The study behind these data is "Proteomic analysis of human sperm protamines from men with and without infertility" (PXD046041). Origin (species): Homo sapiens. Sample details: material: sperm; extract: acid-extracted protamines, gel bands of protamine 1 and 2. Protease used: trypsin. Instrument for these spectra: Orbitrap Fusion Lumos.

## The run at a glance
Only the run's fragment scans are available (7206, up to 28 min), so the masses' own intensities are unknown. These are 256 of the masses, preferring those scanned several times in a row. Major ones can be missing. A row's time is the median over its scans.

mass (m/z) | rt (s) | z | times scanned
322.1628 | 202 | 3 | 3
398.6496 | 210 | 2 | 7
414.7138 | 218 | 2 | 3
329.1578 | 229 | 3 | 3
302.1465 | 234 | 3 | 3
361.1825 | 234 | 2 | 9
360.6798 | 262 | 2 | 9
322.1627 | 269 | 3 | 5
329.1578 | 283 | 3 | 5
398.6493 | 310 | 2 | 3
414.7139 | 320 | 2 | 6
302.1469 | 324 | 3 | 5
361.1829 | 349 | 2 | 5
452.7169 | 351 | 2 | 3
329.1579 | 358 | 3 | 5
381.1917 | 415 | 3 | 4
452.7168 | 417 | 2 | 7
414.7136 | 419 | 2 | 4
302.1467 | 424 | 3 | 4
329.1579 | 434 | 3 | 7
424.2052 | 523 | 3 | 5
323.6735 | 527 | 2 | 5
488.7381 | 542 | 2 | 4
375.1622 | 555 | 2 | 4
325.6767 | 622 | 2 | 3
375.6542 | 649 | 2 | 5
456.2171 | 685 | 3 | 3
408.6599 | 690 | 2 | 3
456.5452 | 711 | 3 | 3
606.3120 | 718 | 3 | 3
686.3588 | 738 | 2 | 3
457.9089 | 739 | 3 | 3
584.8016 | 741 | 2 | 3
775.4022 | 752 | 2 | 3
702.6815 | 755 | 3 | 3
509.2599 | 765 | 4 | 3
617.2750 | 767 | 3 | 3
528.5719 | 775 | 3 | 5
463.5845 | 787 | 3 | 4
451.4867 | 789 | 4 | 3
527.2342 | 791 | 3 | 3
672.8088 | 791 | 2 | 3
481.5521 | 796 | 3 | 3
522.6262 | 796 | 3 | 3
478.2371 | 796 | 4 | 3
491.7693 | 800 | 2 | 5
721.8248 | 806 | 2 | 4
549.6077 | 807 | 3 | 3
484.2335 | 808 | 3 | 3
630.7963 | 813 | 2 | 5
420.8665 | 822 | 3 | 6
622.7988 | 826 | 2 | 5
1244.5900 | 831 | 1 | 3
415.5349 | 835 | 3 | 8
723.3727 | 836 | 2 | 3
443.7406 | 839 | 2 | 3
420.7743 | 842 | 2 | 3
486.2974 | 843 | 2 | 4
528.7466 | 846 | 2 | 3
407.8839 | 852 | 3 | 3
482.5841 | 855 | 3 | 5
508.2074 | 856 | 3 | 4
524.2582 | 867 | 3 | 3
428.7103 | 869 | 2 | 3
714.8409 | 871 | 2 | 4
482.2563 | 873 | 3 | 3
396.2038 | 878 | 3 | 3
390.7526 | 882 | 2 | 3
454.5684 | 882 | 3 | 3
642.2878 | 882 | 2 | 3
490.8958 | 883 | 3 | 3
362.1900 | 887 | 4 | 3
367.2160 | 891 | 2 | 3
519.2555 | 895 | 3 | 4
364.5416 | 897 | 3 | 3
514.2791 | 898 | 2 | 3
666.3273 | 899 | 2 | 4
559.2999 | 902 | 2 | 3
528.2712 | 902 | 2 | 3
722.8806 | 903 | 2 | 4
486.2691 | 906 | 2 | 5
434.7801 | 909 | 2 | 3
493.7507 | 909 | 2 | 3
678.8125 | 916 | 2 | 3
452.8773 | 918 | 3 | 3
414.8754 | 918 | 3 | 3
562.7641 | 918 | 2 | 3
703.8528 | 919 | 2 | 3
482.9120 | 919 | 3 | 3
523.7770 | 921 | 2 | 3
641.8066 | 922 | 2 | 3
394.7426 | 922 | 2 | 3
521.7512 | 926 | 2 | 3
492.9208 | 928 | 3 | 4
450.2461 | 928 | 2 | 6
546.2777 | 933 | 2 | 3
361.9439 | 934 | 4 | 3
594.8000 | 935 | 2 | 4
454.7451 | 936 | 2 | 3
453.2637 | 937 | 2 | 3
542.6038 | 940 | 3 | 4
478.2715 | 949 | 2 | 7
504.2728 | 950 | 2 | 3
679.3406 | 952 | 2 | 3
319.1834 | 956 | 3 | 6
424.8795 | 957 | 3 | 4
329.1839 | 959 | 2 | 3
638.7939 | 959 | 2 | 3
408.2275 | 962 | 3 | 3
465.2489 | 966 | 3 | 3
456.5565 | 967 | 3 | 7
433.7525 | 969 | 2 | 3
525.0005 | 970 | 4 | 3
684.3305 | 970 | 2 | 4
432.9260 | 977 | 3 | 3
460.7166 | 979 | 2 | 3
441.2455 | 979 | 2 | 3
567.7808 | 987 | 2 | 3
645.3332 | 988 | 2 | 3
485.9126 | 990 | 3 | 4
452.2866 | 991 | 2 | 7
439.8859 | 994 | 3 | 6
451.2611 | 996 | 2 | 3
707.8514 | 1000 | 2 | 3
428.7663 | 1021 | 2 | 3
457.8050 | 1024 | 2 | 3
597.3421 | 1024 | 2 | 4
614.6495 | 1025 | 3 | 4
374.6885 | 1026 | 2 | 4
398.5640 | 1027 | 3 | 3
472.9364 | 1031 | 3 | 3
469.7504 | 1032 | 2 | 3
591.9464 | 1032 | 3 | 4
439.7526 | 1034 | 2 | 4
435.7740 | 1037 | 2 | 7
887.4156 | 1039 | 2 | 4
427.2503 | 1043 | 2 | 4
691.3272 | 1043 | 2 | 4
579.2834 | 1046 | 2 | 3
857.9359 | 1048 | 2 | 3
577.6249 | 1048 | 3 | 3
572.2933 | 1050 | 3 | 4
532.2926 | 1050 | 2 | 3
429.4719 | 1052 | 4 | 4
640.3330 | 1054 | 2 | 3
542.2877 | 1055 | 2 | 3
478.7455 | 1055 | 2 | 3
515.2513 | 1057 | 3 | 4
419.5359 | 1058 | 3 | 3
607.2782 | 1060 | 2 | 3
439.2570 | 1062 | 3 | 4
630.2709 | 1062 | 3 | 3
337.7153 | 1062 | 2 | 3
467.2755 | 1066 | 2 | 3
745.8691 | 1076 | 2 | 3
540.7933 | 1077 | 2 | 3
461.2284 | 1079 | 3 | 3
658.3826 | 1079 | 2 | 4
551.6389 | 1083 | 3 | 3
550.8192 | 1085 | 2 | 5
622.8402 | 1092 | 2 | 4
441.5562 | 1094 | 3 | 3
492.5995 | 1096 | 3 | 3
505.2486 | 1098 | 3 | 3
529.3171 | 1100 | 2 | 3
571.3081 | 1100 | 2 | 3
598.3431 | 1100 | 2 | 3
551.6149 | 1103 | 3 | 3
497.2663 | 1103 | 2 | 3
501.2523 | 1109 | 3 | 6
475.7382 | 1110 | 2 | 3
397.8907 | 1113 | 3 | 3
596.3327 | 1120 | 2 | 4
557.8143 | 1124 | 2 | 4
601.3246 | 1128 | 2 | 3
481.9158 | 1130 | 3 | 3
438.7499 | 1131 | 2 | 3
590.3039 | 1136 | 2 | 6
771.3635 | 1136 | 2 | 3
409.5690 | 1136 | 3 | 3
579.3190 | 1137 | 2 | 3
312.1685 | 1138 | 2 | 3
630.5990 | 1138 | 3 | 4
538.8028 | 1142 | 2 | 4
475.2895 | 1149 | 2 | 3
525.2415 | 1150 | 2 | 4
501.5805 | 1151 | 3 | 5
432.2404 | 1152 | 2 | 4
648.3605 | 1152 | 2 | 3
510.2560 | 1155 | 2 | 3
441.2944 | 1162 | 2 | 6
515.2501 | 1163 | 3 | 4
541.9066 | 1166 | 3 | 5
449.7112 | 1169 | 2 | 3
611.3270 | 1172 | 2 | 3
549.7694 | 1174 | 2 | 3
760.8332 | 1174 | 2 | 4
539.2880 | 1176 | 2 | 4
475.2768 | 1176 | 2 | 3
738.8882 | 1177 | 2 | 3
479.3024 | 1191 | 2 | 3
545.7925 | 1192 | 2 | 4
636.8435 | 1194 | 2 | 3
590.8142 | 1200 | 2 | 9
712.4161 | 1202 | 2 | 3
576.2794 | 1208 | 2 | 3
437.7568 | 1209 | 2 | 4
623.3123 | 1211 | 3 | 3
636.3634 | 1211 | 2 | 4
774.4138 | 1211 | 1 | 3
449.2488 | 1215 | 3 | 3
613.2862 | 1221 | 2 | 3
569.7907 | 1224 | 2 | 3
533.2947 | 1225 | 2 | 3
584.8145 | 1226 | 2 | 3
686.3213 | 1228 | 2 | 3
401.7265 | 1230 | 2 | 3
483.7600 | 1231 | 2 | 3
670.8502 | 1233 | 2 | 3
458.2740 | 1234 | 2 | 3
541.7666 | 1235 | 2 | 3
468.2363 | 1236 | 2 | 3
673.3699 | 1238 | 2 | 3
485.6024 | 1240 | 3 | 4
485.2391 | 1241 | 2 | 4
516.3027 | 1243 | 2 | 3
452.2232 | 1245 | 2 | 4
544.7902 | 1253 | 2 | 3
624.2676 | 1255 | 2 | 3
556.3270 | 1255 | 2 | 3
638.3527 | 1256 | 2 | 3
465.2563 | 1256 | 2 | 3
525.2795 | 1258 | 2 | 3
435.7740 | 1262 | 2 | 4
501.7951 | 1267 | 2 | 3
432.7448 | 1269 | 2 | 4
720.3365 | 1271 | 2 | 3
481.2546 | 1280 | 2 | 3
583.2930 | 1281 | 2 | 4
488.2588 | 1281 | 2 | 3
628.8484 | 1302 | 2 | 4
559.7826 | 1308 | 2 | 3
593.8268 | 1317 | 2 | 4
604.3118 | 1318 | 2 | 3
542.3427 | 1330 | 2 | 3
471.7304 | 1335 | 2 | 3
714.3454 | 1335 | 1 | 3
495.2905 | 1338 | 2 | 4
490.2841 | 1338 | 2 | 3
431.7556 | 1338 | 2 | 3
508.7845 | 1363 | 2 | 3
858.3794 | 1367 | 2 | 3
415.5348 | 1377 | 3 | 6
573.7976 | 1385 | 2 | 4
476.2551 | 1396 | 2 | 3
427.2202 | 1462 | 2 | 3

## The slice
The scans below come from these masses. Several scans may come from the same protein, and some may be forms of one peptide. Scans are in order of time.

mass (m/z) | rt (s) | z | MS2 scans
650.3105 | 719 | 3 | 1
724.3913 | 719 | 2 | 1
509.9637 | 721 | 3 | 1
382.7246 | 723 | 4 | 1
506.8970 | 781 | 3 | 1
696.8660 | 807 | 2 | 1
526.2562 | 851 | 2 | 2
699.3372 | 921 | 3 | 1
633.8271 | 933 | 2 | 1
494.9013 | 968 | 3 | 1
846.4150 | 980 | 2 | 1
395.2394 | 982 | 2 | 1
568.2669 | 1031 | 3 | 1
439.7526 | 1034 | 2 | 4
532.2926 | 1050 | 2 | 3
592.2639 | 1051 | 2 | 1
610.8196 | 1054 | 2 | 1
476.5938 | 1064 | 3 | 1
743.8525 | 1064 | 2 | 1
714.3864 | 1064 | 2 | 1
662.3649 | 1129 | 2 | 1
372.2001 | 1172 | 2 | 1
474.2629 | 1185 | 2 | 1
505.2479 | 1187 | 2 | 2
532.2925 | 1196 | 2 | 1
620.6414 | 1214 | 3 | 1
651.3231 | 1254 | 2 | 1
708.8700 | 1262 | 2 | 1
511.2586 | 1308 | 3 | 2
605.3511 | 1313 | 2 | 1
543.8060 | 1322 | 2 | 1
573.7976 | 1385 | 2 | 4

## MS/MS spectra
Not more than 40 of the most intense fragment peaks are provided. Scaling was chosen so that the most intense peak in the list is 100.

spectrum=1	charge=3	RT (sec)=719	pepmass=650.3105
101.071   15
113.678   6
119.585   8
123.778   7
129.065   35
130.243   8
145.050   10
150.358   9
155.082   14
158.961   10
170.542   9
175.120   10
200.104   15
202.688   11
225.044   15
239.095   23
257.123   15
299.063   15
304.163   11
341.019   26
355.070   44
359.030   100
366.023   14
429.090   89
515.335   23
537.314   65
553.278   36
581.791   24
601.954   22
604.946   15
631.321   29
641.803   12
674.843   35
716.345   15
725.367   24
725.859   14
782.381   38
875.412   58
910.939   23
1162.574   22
Identified fragments: 101.071 [a2] | 129.065 [b2] | 175.120 [y1] | 200.104 [b3] | 257.123 [b4] | 304.163 [y2] | 581.791 [y10^2] | 631.321 [y11^2] | 674.843 [y12^2] | 725.367 [y13^2] | 782.381 [y14^2] | 875.412 [y16^2] | 910.939 [y17^2] | 1162.574 [y10]
Interpretation: GAAGENTSVSAGEEKKEER 99%
Protein: Testis-specific Y-encoded-like protein 5 (TSPYL5, Q86VY4)

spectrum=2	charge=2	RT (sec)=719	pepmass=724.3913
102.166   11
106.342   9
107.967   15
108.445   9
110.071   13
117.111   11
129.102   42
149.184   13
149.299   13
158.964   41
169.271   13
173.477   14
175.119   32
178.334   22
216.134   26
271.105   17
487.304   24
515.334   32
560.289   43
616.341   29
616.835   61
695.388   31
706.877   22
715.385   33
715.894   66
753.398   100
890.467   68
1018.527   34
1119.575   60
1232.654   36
Identified fragments: 110.071 [Imm-H] | 175.119 [y1] | 216.134 [b2] | 487.304 [y4] | 560.289 [y9^2] | 616.341 [y5] | 616.835 [y10^2] | 695.388 [b6] | 715.385 [precursor-H2O^2] | 715.894 [precursor-NH3^2] | 753.398 [y6] | 890.467 [y7] | 1018.527 [y8] | 1119.575 [y9] | 1232.654 [y10]
Interpretation: SKLTQHHEVNVR 99%
Protein: Histone H1t (H1-6, P22492)

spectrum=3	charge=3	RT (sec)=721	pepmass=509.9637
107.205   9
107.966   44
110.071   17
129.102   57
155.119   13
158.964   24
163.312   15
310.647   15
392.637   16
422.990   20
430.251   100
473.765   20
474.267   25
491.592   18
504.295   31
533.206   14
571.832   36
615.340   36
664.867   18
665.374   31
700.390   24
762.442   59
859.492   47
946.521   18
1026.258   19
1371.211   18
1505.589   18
Identified fragments: 110.071 [Imm-H] | 129.102 [y1-H2O] | 430.251 [y7^2] | 473.765 [y8^2] | 504.295 [precursor-NH3^3] | 571.832 [y10^2] | 615.340 [y11^2] | 664.867 [y12^2] | 665.374 [y5] | 700.390 [y13^2] | 762.442 [y6] | 859.492 [y7] | 946.521 [y8]
Interpretation: KAVSPVSPPQHRPK 99%
Protein: Spermatogenesis-associated protein 31C1 (SPATA31C1, P0DKV0)

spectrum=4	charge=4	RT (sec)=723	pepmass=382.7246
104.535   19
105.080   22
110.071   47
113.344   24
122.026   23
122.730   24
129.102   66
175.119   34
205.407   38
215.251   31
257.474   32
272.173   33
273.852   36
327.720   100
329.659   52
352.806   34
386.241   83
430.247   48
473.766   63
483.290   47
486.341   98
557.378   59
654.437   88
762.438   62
The same neutral mass as scan 3, at another charge and at about the same time. The peaks in common include that scan's y6, y7^2 and y8^2.
Identified fragments: 110.071 [Imm-H] | 129.102 [y1-H2O] | 386.241 [b4] | 430.247 [y7^2] | 473.766 [y8^2] | 483.290 [b5] | 762.438 [y6]
Interpretation: KAVSPVSPPQHRPK 90%
Protein: Spermatogenesis-associated protein 31C1 (SPATA31C1, P0DKV0)

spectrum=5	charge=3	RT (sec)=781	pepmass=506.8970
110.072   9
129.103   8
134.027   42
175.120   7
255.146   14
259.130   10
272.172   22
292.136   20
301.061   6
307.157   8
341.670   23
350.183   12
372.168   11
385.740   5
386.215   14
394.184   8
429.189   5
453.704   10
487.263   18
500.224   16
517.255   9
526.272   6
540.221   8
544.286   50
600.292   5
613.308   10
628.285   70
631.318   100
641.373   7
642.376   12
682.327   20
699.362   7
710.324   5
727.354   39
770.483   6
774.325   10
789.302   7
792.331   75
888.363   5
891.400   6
Identified fragments: 110.072 [Imm-H] | 175.120 [y1] | 255.146 [y2-NH3] | 272.172 [y2] | 307.157 [y6-H2O^2] | 372.168 [b3] | 386.215 [y3] | 394.184 [int HGAQ] | 429.189 [b4] | 487.263 [y4] | 500.224 [b5] | 526.272 [y5-H2O] | 544.286 [y5] | 600.292 [a6] | 613.308 [y6-H2O] | 628.285 [b6] | 631.318 [y6] | 699.362 [a7] | 710.324 [b7-NH3] | 727.354 [b7] | 774.325 [y7-NH3]
Interpretation: AYHGAQVC[Carbamidomethyl]SGTNPR as its M+1 isotope 65% or AYHGAQ[Deamidated]VC[Carbamidomethyl]SGTNPR 25%
Protein: Uncharacterized protein SPEM3 (SPEM3, A0A1B0GUW6)

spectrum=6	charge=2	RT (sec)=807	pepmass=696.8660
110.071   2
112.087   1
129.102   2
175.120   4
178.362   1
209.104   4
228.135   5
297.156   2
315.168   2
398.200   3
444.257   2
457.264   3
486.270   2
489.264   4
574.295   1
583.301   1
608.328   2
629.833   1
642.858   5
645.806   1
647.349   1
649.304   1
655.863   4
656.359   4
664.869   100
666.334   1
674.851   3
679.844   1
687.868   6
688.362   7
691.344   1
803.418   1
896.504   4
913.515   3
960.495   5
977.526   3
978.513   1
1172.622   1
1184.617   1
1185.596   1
Identified fragments: 112.087 [Imm-R-NH3] | 175.120 [y1] | 228.135 [b2] | 297.156 [b3-H2O] | 315.168 [b3] | 398.200 [b4-H2O] | 457.264 [y8-CH4SO^2] | 489.264 [y8^2] | 574.295 [y10-H2O^2] | 583.301 [y10^2] | 649.304 [y5-NH3] | 664.869 [precursor-CH4SO^2] | 666.334 [y5] | 687.868 [precursor-H2O^2] | 688.362 [precursor-NH3^2] | 960.495 [y8-NH3] | 977.526 [y8]
Interpretation: LNSTPTITSM[Oxidation]RR 90%
Protein: Cilia- and flagella-associated protein 276 (CFAP276, Q5T5A4)

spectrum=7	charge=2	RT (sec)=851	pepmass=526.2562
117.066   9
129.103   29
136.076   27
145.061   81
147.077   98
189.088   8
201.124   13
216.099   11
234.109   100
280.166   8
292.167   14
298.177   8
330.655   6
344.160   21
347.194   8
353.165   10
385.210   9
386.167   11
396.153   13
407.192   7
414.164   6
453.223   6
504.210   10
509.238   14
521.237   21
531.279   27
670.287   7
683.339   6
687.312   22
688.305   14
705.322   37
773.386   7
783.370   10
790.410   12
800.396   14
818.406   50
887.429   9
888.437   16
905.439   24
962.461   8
Identified fragments: 117.066 [int SG-CO] | 136.076 [Imm-Y] | 145.061 [int SG] | 147.077 [y2] | 201.124 [int SI] | 216.099 [y3-H2O] | 234.109 [y3] | 280.166 [int PSI-H2O] | 292.167 [b2] | 298.177 [int PSI] | 344.160 [b6-H2O^2] | 347.194 [y4] | 353.165 [b6^2] | 385.210 [int PSIS] | 407.192 [b3] | 414.164 [int DNPS] | 453.223 [b8^2] | 504.210 [b4-NH3] | 521.237 [b4] | 531.279 [y6] | 687.312 [b6-H2O] | 705.322 [b6] | 790.410 [a7] | 800.396 [b7-H2O] | 818.406 [b7] | 887.429 [b8-H2O] | 888.437 [y9] | 905.439 [b8] | 962.461 [b9]
Interpretation: YKDNPSISGA 99%
Protein: Leucine-rich repeat-containing protein 37B (LRRC37B, Q96QE4)

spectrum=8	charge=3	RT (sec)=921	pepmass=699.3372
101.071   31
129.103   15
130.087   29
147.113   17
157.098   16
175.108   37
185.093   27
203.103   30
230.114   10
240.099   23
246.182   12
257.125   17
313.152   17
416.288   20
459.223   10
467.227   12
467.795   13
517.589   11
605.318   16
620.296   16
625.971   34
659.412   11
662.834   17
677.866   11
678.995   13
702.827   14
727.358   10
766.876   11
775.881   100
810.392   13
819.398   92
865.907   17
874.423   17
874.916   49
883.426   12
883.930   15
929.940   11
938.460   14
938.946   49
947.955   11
Identified fragments: 101.071 [Imm-Q] | 129.103 [y1-H2O] | 130.087 [y1-NH3] | 147.113 [y1] | 175.108 [a2] | 185.093 [b2-H2O] | 203.103 [b2] | 230.114 [int TQ] | 246.182 [y2] | 257.125 [int QQ] | 313.152 [b3-H2O] | 416.288 [y4] | 459.223 [b4] | 467.795 [y8^2] | 605.318 [y10^2] | 659.412 [y6] | 662.834 [y11^2] | 727.358 [y12^2] | 766.876 [y13-H2O^2] | 775.881 [y13^2] | 810.392 [y14-H2O^2] | 819.398 [y14^2] | 874.423 [y15-H2O^2] | 874.916 [y15-NH3^2] | 883.426 [y15^2] | 883.930 [y15^2 13C] | 938.460 [y16-H2O^2] | 938.946 [y16-NH3^2]
Interpretation: TTQQSPEDC[Carbamidomethyl]DFKKDGLVK 99%
Protein: Cathelicidin antimicrobial peptide (CAMP, P49913)

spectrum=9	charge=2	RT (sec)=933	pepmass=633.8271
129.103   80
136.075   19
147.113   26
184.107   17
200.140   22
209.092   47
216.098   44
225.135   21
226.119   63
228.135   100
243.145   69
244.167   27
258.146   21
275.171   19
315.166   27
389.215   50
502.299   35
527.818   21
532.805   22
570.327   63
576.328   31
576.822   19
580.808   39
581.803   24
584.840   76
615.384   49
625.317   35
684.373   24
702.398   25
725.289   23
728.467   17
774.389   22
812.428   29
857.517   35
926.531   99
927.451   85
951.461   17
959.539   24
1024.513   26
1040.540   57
Identified fragments: 129.103 [y1-H2O] | 147.113 [y1] | 200.140 [int LN-CO] | 225.135 [b2-H2O] | 226.119 [b2-NH3] | 228.135 [int LN] | 243.145 [b2] | 258.146 [y2-NH3] | 275.171 [y2] | 389.215 [y3] | 502.299 [y4] | 527.818 [y9-H3PO4^2] | 584.840 [precursor-H3PO4^2] | 615.384 [y5] | 625.317 [precursor-NH3^2] | 728.467 [y6] | 857.517 [y7] | 926.531 [y8-H3PO4] | 1024.513 [y8]
Interpretation: NKS[Phospho]EILLNQK 99%
Protein: Cilia- and flagella-associated protein 276 (CFAP276, Q5T5A4)

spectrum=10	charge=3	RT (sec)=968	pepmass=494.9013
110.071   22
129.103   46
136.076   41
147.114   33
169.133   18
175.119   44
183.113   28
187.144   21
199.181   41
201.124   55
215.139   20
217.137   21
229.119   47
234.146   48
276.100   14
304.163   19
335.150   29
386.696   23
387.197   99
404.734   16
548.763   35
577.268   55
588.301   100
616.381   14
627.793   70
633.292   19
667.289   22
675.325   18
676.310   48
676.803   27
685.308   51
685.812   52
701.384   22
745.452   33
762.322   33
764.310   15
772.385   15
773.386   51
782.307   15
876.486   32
Identified fragments: none made
Interpretation: unassigned

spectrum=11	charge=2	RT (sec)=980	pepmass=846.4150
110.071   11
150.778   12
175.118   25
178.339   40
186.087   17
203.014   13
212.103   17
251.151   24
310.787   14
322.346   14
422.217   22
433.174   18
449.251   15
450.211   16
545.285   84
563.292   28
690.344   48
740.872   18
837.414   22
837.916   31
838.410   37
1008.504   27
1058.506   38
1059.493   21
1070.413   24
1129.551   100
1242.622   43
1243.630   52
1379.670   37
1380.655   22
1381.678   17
Identified fragments: 110.071 [Imm-H] | 175.118 [y1] | 212.103 [b2] | 251.151 [int HL] | 422.217 [a4] | 449.251 [int PTHL] | 450.211 [b4] | 545.285 [y4] | 563.292 [b5] | 690.344 [y11^2] | 740.872 [y12^2] | 837.414 [precursor-H2O^2] | 837.916 [precursor-NH3^2] | 838.410 [precursor-NH3^2 13C] | 1058.506 [y8] | 1129.551 [y9] | 1242.622 [y10] | 1243.630 [y10 13C] | 1379.670 [y11]
Interpretation: NPTHLAQQQEPWSR 99%
Protein: Cilia- and flagella-associated protein 276 (CFAP276, Q5T5A4)

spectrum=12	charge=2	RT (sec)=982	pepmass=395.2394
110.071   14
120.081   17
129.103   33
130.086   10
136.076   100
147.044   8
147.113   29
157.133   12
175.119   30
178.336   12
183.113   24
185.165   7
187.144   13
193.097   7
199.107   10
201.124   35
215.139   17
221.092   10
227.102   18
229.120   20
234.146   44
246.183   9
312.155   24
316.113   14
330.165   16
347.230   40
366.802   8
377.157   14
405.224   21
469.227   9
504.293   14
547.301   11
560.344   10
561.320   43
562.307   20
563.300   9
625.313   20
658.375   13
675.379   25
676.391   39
Identified fragments: none made
Interpretation: no confident match

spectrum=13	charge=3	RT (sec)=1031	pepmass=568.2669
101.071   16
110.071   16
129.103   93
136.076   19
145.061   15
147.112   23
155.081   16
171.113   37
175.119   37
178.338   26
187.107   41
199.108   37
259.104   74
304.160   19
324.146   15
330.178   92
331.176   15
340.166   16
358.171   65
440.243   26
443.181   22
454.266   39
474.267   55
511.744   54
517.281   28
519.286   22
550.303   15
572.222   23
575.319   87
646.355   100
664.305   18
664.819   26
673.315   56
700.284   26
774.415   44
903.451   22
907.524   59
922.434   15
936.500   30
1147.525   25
Identified fragments: 101.071 [Imm-Q] | 145.061 [b2] | 171.113 [int GL] | 175.119 [y1] | 199.108 [int PT] | 259.104 [b4] | 304.160 [y2] | 330.178 [a5] | 340.166 [b5-H2O] | 358.171 [b5] | 443.181 [int PTDE] | 474.267 [y4] | 572.222 [int PTDEE] | 575.319 [y5] | 646.355 [y6] | 664.305 [y12-H2O^2] | 673.315 [y12^2] | 700.284 [int PTDEEQ] | 774.415 [y7] | 903.451 [y8] | 1147.525 [y10]
Interpretation: SGGGVPTDEEQATGLER 99%
Protein: Cytochrome c oxidase subunit 5B, mitochondrial (COX5B, P10606)

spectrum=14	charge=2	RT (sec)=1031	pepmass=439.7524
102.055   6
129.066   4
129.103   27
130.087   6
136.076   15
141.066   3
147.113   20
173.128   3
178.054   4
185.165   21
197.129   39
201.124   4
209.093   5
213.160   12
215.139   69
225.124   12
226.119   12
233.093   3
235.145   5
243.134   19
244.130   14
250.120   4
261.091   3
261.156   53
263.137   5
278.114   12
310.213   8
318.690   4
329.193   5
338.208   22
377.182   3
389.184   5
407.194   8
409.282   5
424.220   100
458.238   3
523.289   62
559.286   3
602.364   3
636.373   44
Identified fragments: 102.055 [a1] | 129.103 [y1-H2O] | 130.087 [y1-NH3] | 147.113 [y1] | 215.139 [a2] | 225.124 [b2-H2O] | 243.134 [b2] | 318.690 [y5^2] | 338.208 [b3-H2O] | 377.182 [int QTF] | 523.289 [y4] | 636.373 [y5]
Interpretation: ELIQTFK 30%
Protein: C-type lectin domain family 4 member F (CLEC4F, Q8N1N0), if the peptide is right

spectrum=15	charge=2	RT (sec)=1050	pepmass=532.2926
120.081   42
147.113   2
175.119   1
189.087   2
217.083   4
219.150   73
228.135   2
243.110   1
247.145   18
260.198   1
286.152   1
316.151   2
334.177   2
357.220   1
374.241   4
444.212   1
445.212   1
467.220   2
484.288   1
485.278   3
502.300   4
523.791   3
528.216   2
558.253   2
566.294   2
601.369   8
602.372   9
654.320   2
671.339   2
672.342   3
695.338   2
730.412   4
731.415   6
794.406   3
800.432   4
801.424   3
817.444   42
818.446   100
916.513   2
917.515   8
Identified fragments: 120.081 [Imm-F] | 147.113 [y1] | 189.087 [int SE-CO] | 217.083 [int SE] | 219.150 [a2] | 228.135 [int VQ] | 243.110 [int QN] | 247.145 [b2] | 260.198 [y2] | 316.151 [int VSE] | 334.177 [b3] | 374.241 [y3] | 444.212 [int SEVQ] | 445.212 [b4-H2O] | 484.288 [y4-H2O] | 485.278 [y4-NH3] | 502.300 [y4] | 601.369 [y5] | 672.342 [b6-H2O] | 730.412 [y6] | 817.444 [y7] | 916.513 [y8]
Interpretation: FVSEVQNLK 99%
Protein: Protein FAM209B (FAM209B, Q5JX69)

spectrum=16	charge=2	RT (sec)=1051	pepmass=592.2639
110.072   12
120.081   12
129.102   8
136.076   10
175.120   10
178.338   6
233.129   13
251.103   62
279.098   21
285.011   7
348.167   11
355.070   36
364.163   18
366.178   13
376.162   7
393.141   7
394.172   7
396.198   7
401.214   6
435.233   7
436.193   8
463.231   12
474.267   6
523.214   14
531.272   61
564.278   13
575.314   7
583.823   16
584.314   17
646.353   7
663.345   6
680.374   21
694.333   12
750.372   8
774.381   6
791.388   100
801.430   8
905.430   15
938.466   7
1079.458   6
Identified fragments: 136.076 [Imm-Y] | 175.120 [y1] | 251.103 [a2] | 279.098 [b2] | 393.141 [b3] | 396.198 [y6^2] | 531.272 [y4] | 694.333 [y5] | 791.388 [y6] | 905.430 [y7]
Interpretation: DYNPYPVC[Carbamidomethyl]R 98%
Protein: Stabilizer of axonemal microtubules 1 (SAXO1, Q8IYX7)

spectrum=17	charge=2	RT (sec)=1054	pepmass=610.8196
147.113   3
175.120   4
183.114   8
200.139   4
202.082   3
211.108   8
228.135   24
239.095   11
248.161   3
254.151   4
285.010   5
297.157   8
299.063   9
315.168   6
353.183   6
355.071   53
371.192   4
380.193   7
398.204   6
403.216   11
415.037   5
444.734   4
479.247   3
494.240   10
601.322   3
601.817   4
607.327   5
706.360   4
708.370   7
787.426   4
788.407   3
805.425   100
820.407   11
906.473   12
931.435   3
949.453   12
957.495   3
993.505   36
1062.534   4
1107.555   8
Compared with scan 6, this peptide measures about 172.09 Da lighter. Shared peaks include that scan's b2, b3 and y1. Moved by the same mass, divided by the ion's charge: that scan's y5 to 494.240 (y4 here), y8 to 805.425 (y7 here), y8^2 to 403.216 (y7^2 here).
Identified fragments: 175.120 [y1] | 200.139 [a2] | 202.082 [int NS] | 211.108 [b2-NH3] | 228.135 [b2] | 297.157 [b3-H2O] | 315.168 [b3] | 398.204 [b4-H2O] | 403.216 [y7^2] | 444.734 [y8-H2O^2] | 494.240 [y4] | 601.817 [precursor-H2O^2] | 607.327 [y5] | 708.370 [y6] | 805.425 [y7] | 906.473 [y8] | 993.505 [y9] | 1107.555 [y10]
Interpretation: LNSTPTITSMR 99%
Protein: Cilia- and flagella-associated protein 276 (CFAP276, Q5T5A4)

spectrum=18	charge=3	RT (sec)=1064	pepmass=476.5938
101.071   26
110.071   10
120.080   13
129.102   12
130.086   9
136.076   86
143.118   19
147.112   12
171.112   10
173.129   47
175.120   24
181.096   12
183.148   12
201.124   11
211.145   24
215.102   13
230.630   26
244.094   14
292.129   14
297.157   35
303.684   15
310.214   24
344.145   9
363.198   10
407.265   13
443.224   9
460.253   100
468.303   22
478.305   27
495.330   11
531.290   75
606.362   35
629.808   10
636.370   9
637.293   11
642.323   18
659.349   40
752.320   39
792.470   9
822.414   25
Identified fragments: 101.071 [Imm-Q] | 136.076 [Imm-Y] | 175.120 [y1] | 183.148 [a2] | 211.145 [b2] | 230.630 [y4^2] | 292.129 [int QY] | 297.157 [int PAQ] | 310.214 [b3] | 363.198 [y3] | 407.265 [b4] | 443.224 [y4-NH3] | 460.253 [y4] | 478.305 [b5] | 531.290 [y5] | 606.362 [b6] | 642.323 [y6-NH3] | 659.349 [y6] | 822.414 [y7]
Interpretation: PIVPAQYQAPSTR 99%
Protein: Tektin bundle-interacting protein 1 (TEKTIP1, A6NCJ1)

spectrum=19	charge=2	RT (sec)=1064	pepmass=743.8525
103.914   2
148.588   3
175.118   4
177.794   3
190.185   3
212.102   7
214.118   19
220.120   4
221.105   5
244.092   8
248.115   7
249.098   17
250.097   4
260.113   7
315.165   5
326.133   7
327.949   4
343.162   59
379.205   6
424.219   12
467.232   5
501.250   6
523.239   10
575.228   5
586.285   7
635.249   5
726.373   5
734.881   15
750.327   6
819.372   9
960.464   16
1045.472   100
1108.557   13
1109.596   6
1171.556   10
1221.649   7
Identified fragments: 175.118 [y1] | 214.118 [b2] | 244.092 [int NE] | 315.165 [a3] | 326.133 [b3-NH3] | 343.162 [b3] | 424.219 [b4-H2O] | 523.239 [y9^2] | 635.249 [y5] | 819.372 [y7] | 1045.472 [y9]
Interpretation: VNEVPEALC[Carbamidomethyl]ENGR 99%
Protein: Beta-defensin 127 (DEFB127, Q9H1M4)

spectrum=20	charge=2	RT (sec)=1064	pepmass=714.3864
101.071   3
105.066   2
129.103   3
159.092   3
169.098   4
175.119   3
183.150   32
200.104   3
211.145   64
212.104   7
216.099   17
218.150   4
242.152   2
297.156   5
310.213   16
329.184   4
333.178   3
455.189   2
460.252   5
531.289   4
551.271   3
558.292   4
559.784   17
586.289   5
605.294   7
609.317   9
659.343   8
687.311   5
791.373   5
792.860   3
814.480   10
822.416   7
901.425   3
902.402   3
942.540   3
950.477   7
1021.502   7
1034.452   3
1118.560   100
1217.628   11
Same neutral mass as scan 18, in a different charge state and at about the same time. The peaks in common include that scan's b2, b3, y1, y4, y5, y6 and y7.
Identified fragments: 101.071 [Imm-Q] | 169.098 [int PA] | 175.119 [y1] | 183.150 [a2] | 200.104 [int AQ] | 211.145 [b2] | 297.156 [int PAQ] | 310.213 [b3] | 460.252 [y4] | 531.289 [y5] | 551.271 [y10-NH3^2] | 559.784 [y10^2] | 609.317 [y11^2] | 659.343 [y6] | 822.416 [y7] | 950.477 [y8] | 1021.502 [y9] | 1118.560 [y10] | 1217.628 [y11]
Interpretation: PIVPAQYQAPSTR 99%
Protein: Tektin bundle-interacting protein 1 (TEKTIP1, A6NCJ1)

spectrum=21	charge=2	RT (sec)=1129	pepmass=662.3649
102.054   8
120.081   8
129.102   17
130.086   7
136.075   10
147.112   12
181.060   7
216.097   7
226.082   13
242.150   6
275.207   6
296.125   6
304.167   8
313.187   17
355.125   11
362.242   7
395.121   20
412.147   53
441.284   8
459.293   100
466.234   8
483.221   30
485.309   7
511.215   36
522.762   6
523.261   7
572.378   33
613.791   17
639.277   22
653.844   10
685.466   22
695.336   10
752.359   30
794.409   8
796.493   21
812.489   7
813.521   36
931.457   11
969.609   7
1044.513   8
Identified fragments: 102.054 [Imm-E] | 129.102 [y1-H2O] | 130.086 [y1-NH3] | 147.112 [y1] | 226.082 [b2] | 242.150 [int QL] | 275.207 [y2] | 313.187 [int PSK] | 355.125 [b3] | 362.242 [y3] | 395.121 [b4-NH3] | 412.147 [b4] | 441.284 [y4-H2O] | 459.293 [y4] | 483.221 [a5] | 485.309 [y9^2] | 511.215 [b5] | 572.378 [y5] | 639.277 [b6] | 685.466 [y6] | 752.359 [b7] | 796.493 [y7-NH3] | 813.521 [y7] | 969.609 [y9]
Interpretation: [Gln->pyro-Glu]-QNEGVQLLPSKK 99%
Protein: Spermatogenesis-associated protein 31C1 (SPATA31C1, P0DKV0) (or a close relative)

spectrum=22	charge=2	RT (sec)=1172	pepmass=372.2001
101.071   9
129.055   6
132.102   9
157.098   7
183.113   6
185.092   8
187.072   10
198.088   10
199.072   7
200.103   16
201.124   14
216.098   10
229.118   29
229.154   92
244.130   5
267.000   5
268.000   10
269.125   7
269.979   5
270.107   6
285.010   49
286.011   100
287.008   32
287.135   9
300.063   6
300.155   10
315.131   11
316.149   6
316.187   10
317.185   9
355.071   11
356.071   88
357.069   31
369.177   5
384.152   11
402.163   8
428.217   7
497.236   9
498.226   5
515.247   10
Identified fragments: 101.071 [Imm-Q] | 132.102 [y1] | 201.124 [a2] | 229.118 [b2] | 229.154 [y2] | 269.125 [int AQS-H2O] | 287.135 [int AQS] | 300.155 [b3] | 315.131 [int DAQ] | 316.187 [y3] | 402.163 [int DAQS] | 428.217 [b4] | 497.236 [b5-H2O] | 498.226 [b5-NH3] | 515.247 [b5]
Interpretation: LDAQSPL 98%
Protein: Sperm acrosome developmental regulator (SPACDR, Q8IZ16)

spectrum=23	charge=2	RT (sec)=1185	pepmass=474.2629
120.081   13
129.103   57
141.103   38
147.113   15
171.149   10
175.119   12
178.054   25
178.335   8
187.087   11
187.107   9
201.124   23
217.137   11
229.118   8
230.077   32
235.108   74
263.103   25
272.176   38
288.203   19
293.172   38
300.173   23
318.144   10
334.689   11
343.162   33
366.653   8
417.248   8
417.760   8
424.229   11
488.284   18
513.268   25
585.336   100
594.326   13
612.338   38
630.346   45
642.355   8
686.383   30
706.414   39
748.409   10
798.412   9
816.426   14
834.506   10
Identified fragments: none made
Interpretation: not identified

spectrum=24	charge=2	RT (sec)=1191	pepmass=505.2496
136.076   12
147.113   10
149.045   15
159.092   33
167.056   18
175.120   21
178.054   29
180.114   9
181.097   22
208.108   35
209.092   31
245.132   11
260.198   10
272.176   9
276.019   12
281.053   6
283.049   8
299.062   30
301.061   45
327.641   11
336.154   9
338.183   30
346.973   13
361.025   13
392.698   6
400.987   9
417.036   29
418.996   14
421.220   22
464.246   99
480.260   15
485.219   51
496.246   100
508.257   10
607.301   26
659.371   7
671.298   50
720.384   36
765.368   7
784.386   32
Identified fragments: 136.076 [Imm-Y] | 159.092 [Imm-W] | 175.120 [y1] | 208.108 [b2-H2O] | 209.092 [b2-NH3] | 327.641 [y4-NH3^2] | 336.154 [y4^2] | 338.183 [y2] | 392.698 [y5^2] | 421.220 [y3-CH4SO] | 485.219 [y3] | 496.246 [precursor-H2O^2] | 508.257 [b4-NH3] | 607.301 [y4-CH4SO] | 671.298 [y4] | 720.384 [y5-CH4SO] | 784.386 [y5]
Interpretation: QPLWM[Oxidation]YR 99%
Protein: Cylicin-2 (CYLC2, Q14093)

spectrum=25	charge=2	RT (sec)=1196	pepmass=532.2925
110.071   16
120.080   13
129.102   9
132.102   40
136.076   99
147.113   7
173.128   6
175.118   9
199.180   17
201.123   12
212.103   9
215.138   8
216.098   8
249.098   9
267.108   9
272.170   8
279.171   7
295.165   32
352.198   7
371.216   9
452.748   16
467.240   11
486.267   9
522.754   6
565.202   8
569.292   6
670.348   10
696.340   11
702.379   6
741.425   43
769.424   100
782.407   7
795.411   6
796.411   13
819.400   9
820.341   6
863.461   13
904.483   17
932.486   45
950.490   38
Identified fragments: 132.102 [y1] | 136.076 [Imm-Y] | 173.128 [a2] | 201.123 [b2] | 295.165 [y2] | 467.240 [y8-NH3^2] | 486.267 [b4] | 670.348 [b6] | 741.425 [a7] | 769.424 [b7] | 863.461 [y7] | 904.483 [a8] | 932.486 [b8] | 950.490 [y8]
Interpretation: ISERPSVYL 99%
Protein: Cylicin-2 (CYLC2, Q14093)

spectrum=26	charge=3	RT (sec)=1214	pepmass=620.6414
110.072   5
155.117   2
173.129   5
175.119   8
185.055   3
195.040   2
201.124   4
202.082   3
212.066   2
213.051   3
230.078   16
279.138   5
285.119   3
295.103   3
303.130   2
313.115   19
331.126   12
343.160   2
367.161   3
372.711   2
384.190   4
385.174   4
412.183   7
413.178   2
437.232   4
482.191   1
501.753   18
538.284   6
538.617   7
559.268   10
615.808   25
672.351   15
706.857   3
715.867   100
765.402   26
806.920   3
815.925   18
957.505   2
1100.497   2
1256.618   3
Identified fragments: 173.129 [int TV-CO] | 175.119 [y1] | 201.124 [int TV] | 202.082 [a2] | 212.066 [b2-H2O] | 213.051 [b2-NH3] | 230.078 [b2] | 303.130 [a3] | 313.115 [b3-H2O] | 331.126 [b3] | 372.711 [y6^2] | 412.183 [b4-H2O] | 437.232 [y7^2] | 501.753 [y8^2] | 559.268 [y9^2] | 615.808 [y10^2] | 672.351 [y11^2] | 706.857 [y12-H2O^2] | 715.867 [y12^2] | 765.402 [y13^2] | 806.920 [y14-H2O^2] | 815.925 [y14^2] | 1100.497 [y9-NH3]
Interpretation: DNTVSIIDEEQLRGDR 99%
Protein: Cylicin-2 (CYLC2, Q14093)

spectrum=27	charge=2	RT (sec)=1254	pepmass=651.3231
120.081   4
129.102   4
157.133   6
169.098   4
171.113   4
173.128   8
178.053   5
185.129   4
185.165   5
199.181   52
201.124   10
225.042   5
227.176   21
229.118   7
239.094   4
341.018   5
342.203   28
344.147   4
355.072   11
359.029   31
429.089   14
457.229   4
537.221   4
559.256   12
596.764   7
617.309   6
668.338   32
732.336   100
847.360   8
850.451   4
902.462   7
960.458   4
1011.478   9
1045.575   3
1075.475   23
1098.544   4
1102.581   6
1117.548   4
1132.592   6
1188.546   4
Identified fragments: 199.181 [a2] | 201.124 [int LD-CO] | 227.176 [b2] | 229.118 [int LD] | 342.203 [b3] | 344.147 [int DLD] | 457.229 [int LDLD] | 668.338 [y6-CH4SO] | 732.336 [y6] | 847.360 [y7] | 1011.478 [y9-CH4SO] | 1075.475 [y9]
Interpretation: LLDLDPRPTM[Oxidation]D 95%
Protein: Cathelicidin antimicrobial peptide (CAMP, P49913)

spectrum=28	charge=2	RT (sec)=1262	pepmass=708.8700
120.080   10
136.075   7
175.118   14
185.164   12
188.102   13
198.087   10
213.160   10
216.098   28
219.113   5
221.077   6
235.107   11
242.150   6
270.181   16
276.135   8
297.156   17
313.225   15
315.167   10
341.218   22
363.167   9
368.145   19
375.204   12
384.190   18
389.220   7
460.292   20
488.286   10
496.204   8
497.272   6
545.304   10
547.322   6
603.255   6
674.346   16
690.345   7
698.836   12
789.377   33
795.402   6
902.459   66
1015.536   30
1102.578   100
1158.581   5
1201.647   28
Identified fragments: 175.118 [y1] | 188.102 [a2] | 198.087 [b2-H2O] | 216.098 [b2] | 242.150 [int QL] | 297.156 [b3-H2O] | 315.167 [b3] | 384.190 [b4-H2O] | 497.272 [b5-H2O] | 545.304 [y4] | 674.346 [y5] | 789.377 [y6] | 902.459 [y7] | 1015.536 [y8] | 1102.578 [y9] | 1201.647 [y10]
Interpretation: NTVSIIDEEQLR 99%
Protein: Cylicin-2 (CYLC2, Q14093)

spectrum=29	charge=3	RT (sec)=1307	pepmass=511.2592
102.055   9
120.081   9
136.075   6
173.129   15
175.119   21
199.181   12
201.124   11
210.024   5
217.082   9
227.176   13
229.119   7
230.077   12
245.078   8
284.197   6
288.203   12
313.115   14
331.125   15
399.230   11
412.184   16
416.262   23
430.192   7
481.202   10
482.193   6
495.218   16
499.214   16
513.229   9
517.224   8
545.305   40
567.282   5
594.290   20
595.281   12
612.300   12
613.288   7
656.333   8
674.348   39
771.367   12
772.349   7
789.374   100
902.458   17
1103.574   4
Relative to scan 28, the neutral mass is about 115.03 Da heavier. Recurring here: that scan's y1, y4, y5, y6 and y7. Moved by the same mass: that scan's b2 to 331.125 (b3 here), b3 to 430.192 (b4 here).
Identified fragments: 102.055 [Imm-E] | 173.129 [int TV-CO] | 175.119 [y1] | 199.181 [int II-CO] | 201.124 [int TV] | 217.082 [int DE-CO] | 227.176 [int II] | 229.119 [int ID] | 230.077 [b2] | 245.078 [int DE] | 288.203 [y2] | 313.115 [b3-H2O] | 331.125 [b3] | 412.184 [b4-H2O] | 416.262 [y3] | 430.192 [b4] | 499.214 [b5-H2O] | 517.224 [b5] | 545.305 [y4] | 612.300 [b6-H2O] | 613.288 [b6-NH3] | 656.333 [y5-H2O] | 674.348 [y5] | 771.367 [y6-H2O] | 772.349 [y6-NH3] | 789.374 [y6] | 902.458 [y7]
Interpretation: DNTVSIIDEEQLR 99%
Protein: Cylicin-2 (CYLC2, Q14093)

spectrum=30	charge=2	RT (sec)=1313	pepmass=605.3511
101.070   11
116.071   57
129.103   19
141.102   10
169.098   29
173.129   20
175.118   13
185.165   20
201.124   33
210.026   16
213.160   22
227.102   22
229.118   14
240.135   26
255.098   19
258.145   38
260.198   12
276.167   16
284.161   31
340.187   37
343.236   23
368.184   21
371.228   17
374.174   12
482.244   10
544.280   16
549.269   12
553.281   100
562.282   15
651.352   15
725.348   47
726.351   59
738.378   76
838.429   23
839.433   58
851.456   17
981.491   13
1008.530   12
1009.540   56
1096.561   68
Identified fragments: none made
Interpretation: unknown

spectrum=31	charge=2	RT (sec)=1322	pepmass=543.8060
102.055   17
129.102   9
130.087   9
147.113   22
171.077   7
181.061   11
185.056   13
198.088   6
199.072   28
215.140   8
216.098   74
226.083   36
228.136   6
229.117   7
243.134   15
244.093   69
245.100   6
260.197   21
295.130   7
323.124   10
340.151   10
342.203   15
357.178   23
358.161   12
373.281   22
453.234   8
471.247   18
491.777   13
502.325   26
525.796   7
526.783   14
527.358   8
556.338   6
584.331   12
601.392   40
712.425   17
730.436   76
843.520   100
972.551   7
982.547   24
Identified fragments: 102.055 [Imm-E] | 129.102 [y1-H2O] | 130.087 [y1-NH3] | 147.113 [y1] | 215.140 [int EL-CO] | 216.098 [a2] | 226.083 [b2-H2O] | 229.117 [int EV] | 243.134 [int EL] | 244.093 [b2] | 260.197 [y2] | 340.151 [b3-NH3] | 342.203 [int LEV] | 357.178 [b3] | 358.161 [int EVE] | 373.281 [y3] | 471.247 [int ELEV] | 502.325 [y4] | 601.392 [y5] | 712.425 [y6-H2O] | 730.436 [y6] | 843.520 [y7]
Interpretation: NELEVELLK 99%
Protein: Protein FAM209B (FAM209B, Q5JX69)

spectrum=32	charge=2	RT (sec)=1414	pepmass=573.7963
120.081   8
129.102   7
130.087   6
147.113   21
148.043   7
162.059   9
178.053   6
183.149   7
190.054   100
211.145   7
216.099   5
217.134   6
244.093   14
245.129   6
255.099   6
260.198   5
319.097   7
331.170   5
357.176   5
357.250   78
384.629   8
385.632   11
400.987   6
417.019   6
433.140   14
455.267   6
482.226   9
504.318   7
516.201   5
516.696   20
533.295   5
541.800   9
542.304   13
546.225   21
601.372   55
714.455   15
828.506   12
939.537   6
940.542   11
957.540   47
Identified fragments: 120.081 [Imm-F] | 129.102 [y1-H2O] | 130.087 [y1-NH3] | 147.113 [y1] | 162.059 [a1] | 183.149 [int LP-CO] | 190.054 [b1] | 211.145 [int LP] | 216.099 [int EN-CO] | 217.134 [int PF-CO] | 244.093 [int EN] | 245.129 [int PF] | 255.099 [b2-CH4SO] | 260.198 [y2] | 319.097 [b2] | 357.176 [int ENL] | 357.250 [y3] | 433.140 [b3] | 455.267 [int LPFP] | 482.226 [b4-CH4SO] | 504.318 [y4] | 541.800 [precursor-CH4SO^2] | 546.225 [b4] | 601.372 [y5] | 714.455 [y6] | 828.506 [y7] | 939.537 [y8-H2O] | 957.540 [y8]
Interpretation: [Acetyl]-M[Oxidation]ENLPFPLK 99%
Protein: Spermatogenesis-associated protein 31C1 (SPATA31C1, P0DKV0) (or a close relative)

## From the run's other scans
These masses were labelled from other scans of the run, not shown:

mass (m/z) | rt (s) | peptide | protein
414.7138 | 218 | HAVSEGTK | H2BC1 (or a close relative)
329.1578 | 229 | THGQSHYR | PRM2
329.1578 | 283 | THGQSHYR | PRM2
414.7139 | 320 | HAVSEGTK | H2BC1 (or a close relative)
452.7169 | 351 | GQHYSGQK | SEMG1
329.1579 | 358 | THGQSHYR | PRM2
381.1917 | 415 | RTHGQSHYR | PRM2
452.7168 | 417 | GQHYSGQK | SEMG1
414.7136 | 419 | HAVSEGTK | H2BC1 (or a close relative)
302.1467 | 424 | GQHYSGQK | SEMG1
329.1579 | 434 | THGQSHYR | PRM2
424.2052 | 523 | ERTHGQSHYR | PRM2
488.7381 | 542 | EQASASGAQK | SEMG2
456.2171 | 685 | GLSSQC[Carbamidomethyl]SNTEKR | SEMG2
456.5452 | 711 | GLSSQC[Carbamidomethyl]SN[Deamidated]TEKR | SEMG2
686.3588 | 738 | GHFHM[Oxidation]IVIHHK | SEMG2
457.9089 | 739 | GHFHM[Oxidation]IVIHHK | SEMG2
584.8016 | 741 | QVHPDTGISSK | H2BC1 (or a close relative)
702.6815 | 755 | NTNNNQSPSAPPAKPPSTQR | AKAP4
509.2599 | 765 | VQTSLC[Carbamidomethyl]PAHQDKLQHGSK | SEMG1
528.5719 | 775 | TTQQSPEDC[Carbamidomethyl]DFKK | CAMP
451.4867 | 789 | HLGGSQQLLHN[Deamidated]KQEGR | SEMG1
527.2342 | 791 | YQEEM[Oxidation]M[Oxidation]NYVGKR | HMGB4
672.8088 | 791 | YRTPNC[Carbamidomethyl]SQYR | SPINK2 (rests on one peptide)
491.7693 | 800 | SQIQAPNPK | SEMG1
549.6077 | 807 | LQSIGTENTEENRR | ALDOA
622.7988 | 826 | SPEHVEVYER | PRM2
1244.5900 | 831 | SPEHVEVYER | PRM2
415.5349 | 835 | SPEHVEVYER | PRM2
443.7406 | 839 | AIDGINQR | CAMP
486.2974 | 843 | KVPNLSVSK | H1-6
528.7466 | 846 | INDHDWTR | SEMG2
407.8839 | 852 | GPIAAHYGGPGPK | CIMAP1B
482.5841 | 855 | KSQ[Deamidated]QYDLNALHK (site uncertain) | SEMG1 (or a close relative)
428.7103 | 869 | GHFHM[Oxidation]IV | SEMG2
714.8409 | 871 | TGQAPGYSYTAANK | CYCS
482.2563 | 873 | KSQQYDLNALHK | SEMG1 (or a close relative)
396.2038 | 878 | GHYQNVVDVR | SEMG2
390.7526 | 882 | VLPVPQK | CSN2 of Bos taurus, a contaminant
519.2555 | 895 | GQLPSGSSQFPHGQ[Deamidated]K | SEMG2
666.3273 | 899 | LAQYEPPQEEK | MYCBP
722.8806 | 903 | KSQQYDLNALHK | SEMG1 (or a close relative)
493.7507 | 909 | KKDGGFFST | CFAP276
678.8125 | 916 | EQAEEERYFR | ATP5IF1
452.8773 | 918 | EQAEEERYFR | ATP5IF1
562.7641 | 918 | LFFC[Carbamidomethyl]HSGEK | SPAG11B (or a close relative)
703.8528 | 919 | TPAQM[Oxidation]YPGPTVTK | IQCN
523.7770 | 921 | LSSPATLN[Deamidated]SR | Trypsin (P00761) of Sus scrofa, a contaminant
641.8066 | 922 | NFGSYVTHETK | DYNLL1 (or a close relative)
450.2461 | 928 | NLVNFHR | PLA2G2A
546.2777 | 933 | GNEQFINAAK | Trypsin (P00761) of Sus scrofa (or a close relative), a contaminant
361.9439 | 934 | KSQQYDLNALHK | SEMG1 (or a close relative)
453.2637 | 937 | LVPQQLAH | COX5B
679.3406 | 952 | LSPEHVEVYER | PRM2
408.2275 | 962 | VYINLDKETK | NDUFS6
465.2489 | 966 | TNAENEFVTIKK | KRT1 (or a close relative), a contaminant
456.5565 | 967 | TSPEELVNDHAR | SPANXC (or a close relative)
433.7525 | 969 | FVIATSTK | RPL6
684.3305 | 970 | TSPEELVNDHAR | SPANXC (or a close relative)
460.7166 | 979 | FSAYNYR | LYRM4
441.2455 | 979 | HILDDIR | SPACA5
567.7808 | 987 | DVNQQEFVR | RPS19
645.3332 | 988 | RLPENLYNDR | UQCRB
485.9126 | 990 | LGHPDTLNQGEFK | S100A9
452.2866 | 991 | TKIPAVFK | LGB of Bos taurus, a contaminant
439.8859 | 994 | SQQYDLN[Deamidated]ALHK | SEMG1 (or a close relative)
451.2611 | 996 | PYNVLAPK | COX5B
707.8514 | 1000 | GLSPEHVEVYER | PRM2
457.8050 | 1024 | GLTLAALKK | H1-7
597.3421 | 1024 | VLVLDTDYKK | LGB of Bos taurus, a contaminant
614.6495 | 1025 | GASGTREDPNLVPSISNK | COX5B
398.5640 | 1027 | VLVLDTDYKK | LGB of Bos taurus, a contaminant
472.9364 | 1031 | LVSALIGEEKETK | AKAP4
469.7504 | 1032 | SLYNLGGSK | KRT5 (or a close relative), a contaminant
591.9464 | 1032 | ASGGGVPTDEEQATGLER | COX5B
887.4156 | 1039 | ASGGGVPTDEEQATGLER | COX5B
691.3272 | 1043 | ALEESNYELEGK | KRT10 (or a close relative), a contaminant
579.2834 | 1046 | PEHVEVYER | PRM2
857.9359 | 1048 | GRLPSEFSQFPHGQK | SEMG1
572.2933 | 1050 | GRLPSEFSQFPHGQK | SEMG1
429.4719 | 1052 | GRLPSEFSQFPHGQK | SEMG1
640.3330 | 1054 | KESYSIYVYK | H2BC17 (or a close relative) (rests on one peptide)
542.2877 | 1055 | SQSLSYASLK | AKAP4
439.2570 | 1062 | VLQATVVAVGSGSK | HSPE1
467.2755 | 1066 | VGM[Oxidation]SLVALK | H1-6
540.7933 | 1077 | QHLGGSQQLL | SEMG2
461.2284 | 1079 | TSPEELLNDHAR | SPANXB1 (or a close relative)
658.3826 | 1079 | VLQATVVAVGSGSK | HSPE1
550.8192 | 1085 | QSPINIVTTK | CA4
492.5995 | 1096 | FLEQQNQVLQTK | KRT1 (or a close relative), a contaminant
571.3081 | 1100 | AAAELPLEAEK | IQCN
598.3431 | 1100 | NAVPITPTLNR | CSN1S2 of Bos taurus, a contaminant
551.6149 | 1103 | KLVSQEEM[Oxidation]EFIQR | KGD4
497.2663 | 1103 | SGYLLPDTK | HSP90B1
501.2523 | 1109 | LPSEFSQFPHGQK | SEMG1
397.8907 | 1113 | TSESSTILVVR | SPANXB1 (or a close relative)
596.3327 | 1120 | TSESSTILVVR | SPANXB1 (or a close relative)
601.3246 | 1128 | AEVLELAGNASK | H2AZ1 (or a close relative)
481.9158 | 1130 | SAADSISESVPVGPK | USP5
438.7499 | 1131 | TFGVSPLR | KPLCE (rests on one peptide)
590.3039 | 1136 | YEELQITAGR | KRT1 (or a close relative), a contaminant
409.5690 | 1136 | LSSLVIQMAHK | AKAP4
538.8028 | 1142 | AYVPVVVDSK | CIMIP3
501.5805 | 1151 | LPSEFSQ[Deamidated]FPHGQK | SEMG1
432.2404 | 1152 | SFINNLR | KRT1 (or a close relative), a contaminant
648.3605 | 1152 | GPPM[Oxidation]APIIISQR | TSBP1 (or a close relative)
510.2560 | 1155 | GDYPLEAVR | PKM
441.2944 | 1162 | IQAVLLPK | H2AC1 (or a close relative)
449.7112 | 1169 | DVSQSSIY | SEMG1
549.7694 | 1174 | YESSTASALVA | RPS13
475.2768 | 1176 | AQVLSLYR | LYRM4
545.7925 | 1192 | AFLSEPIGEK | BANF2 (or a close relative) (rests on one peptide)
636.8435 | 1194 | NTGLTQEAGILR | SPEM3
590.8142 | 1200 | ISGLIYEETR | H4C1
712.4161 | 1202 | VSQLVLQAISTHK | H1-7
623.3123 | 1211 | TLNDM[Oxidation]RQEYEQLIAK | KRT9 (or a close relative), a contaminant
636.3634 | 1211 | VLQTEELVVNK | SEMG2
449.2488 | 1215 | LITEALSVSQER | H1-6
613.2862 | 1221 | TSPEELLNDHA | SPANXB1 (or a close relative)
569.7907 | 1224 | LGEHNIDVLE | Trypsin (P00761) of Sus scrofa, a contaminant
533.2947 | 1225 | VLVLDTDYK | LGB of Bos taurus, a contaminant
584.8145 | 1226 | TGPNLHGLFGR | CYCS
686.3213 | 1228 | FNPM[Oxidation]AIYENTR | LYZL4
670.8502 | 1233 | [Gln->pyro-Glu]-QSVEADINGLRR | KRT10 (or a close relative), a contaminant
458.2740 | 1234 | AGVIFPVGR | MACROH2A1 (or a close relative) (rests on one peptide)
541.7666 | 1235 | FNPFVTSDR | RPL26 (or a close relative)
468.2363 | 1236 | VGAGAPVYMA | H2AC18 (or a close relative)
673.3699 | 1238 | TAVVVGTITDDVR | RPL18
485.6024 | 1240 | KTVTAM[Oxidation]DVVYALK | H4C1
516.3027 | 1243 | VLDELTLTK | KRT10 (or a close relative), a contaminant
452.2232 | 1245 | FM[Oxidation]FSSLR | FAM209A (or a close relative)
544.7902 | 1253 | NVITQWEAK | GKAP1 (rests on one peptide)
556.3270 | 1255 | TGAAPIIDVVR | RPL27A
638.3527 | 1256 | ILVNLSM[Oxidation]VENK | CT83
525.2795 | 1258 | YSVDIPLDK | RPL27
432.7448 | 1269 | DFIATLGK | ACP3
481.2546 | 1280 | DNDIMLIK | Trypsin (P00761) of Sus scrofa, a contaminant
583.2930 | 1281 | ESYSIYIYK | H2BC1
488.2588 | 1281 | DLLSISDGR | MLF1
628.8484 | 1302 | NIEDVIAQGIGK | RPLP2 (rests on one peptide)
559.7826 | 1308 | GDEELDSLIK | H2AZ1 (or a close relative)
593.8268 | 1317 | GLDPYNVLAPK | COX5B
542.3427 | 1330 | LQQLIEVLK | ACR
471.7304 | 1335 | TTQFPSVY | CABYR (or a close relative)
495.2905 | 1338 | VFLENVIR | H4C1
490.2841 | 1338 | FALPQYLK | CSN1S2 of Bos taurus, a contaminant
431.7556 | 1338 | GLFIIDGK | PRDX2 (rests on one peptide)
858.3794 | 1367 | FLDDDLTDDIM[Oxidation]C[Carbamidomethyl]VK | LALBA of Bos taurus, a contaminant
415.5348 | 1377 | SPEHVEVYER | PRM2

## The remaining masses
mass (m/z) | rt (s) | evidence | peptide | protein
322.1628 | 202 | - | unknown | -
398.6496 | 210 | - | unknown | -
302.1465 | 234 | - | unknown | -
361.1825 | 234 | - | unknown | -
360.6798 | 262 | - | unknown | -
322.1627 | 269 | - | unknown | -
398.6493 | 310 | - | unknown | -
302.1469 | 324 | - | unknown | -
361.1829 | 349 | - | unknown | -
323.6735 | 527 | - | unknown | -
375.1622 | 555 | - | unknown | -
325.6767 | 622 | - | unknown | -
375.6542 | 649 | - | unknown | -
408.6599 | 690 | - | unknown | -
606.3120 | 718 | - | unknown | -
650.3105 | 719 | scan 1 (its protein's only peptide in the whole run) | GAAGENTSVSAGEEKKEER | TSPYL5 (rests on one peptide)
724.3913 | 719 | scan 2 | SKLTQHHEVNVR | H1-6
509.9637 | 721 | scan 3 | KAVSPVSPPQHRPK | SPATA31C1
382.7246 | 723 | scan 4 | KAVSPVSPPQHRPK | SPATA31C1
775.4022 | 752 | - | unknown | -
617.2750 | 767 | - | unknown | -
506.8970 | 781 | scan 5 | AYHGAQVC[Carbamidomethyl]SGTNPR as its M+1 isotope (uncertain) | SPEM3
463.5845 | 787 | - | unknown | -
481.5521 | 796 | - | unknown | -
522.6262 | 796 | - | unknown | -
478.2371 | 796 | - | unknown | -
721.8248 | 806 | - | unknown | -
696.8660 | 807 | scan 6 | LNSTPTITSM[Oxidation]RR | CFAP276
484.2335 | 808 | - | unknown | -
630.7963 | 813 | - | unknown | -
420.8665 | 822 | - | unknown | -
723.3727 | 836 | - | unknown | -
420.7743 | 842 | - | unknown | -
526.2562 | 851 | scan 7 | YKDNPSISGA | LRRC37B
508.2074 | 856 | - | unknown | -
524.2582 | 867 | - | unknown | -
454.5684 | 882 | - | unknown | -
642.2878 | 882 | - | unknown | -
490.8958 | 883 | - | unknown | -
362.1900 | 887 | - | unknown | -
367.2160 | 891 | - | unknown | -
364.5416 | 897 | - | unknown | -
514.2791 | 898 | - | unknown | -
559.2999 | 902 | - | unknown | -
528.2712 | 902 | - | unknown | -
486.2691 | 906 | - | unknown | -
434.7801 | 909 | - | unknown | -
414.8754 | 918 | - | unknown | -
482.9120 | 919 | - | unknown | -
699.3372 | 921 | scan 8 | TTQQSPEDC[Carbamidomethyl]DFKKDGLVK | CAMP
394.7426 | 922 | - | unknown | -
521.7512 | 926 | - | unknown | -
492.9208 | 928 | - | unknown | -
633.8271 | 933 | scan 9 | NKS[Phospho]EILLNQK | CFAP276
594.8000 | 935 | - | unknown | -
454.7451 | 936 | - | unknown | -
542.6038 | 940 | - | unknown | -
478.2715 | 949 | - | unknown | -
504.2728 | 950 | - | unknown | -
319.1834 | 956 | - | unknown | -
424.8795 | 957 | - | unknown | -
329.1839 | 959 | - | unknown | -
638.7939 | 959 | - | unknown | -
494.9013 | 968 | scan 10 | unknown | -
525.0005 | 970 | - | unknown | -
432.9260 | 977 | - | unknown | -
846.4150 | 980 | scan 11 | NPTHLAQQQEPWSR | CFAP276
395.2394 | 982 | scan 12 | unknown | -
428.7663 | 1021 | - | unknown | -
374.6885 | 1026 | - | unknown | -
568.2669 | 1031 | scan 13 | SGGGVPTDEEQATGLER | COX5B
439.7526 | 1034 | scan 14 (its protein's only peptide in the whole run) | ELIQTFK (only a guess) | CLEC4F, if the peptide is right (rests on one peptide)
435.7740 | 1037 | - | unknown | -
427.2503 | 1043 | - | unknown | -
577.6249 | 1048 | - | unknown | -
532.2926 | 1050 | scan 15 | FVSEVQNLK | FAM209B
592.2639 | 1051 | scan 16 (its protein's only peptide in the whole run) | DYNPYPVC[Carbamidomethyl]R | SAXO1 (rests on one peptide)
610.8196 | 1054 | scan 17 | LNSTPTITSMR | CFAP276
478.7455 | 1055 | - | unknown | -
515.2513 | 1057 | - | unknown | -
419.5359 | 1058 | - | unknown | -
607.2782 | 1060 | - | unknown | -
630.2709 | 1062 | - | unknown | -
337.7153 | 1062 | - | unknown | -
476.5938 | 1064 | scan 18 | PIVPAQYQAPSTR | TEKTIP1
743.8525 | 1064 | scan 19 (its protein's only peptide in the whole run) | VNEVPEALC[Carbamidomethyl]ENGR | DEFB127 (rests on one peptide)
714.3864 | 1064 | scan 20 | PIVPAQYQAPSTR | TEKTIP1
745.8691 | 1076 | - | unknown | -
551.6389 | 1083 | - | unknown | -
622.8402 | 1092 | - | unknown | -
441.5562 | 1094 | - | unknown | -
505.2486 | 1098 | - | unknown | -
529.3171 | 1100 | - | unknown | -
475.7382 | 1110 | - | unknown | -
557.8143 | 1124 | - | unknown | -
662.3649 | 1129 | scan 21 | [Gln->pyro-Glu]-QNEGVQLLPSKK | SPATA31C1 (or a close relative)
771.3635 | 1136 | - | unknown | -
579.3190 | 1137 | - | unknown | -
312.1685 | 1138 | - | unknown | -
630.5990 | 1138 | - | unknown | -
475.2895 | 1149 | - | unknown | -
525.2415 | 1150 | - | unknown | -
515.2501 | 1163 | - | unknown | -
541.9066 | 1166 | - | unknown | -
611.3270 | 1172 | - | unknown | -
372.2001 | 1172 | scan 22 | LDAQSPL | SPACDR
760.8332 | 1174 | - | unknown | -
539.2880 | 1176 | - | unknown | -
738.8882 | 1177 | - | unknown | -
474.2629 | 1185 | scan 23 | unknown | -
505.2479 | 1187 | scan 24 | QPLWM[Oxidation]YR | CYLC2
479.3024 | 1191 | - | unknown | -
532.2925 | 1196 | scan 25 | ISERPSVYL | CYLC2
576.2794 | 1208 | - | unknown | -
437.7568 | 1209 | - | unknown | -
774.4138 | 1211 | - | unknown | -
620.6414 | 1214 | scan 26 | DNTVSIIDEEQLRGDR | CYLC2
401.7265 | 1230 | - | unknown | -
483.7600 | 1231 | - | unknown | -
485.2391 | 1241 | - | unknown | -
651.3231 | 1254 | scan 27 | LLDLDPRPTM[Oxidation]D | CAMP
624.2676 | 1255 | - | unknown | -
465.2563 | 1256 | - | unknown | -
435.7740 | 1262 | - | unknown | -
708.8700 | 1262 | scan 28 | NTVSIIDEEQLR | CYLC2
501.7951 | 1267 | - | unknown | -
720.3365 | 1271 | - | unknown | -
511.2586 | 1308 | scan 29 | DNTVSIIDEEQLR | CYLC2
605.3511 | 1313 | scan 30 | unknown | -
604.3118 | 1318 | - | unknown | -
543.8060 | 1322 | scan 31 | NELEVELLK | FAM209B
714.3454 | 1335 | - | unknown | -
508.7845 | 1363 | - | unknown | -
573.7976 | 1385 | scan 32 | [Acetyl]-M[Oxidation]ENLPFPLK | SPATA31C1 (or a close relative)
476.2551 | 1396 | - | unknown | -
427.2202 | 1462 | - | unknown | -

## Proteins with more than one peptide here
- Scans 3, 4, 21 and 32: 3 peptides of Spermatogenesis-associated protein 31C1 (SPATA31C1, P0DKV0). These scans cover residues 1-9, 996-1007 and 1165-1178 of its 1188 residues. 2 of the peptides could also come from a close relative.
- Scans 6, 9, 11 and 17: 4 peptides of Cilia- and flagella-associated protein 276 (CFAP276, Q5T5A4). These scans cover residues 33-58 and 89-98 of its 169 residues.
- Scans 8 and 27: 2 peptides of Cathelicidin antimicrobial peptide (CAMP, P49913). These scans cover residues 58-68 and 89-106 of its 170 residues.
- Scans 15 and 31: 2 peptides of Protein FAM209B (FAM209B, Q5JX69). These scans cover residues 117-134 of its 171 residues.
- Scans 24, 25, 26, 28 and 29: 5 peptides of Cylicin-2 (CYLC2, Q14093). These scans cover residues 56-71, 73-79 and 84-92 of its 348 residues.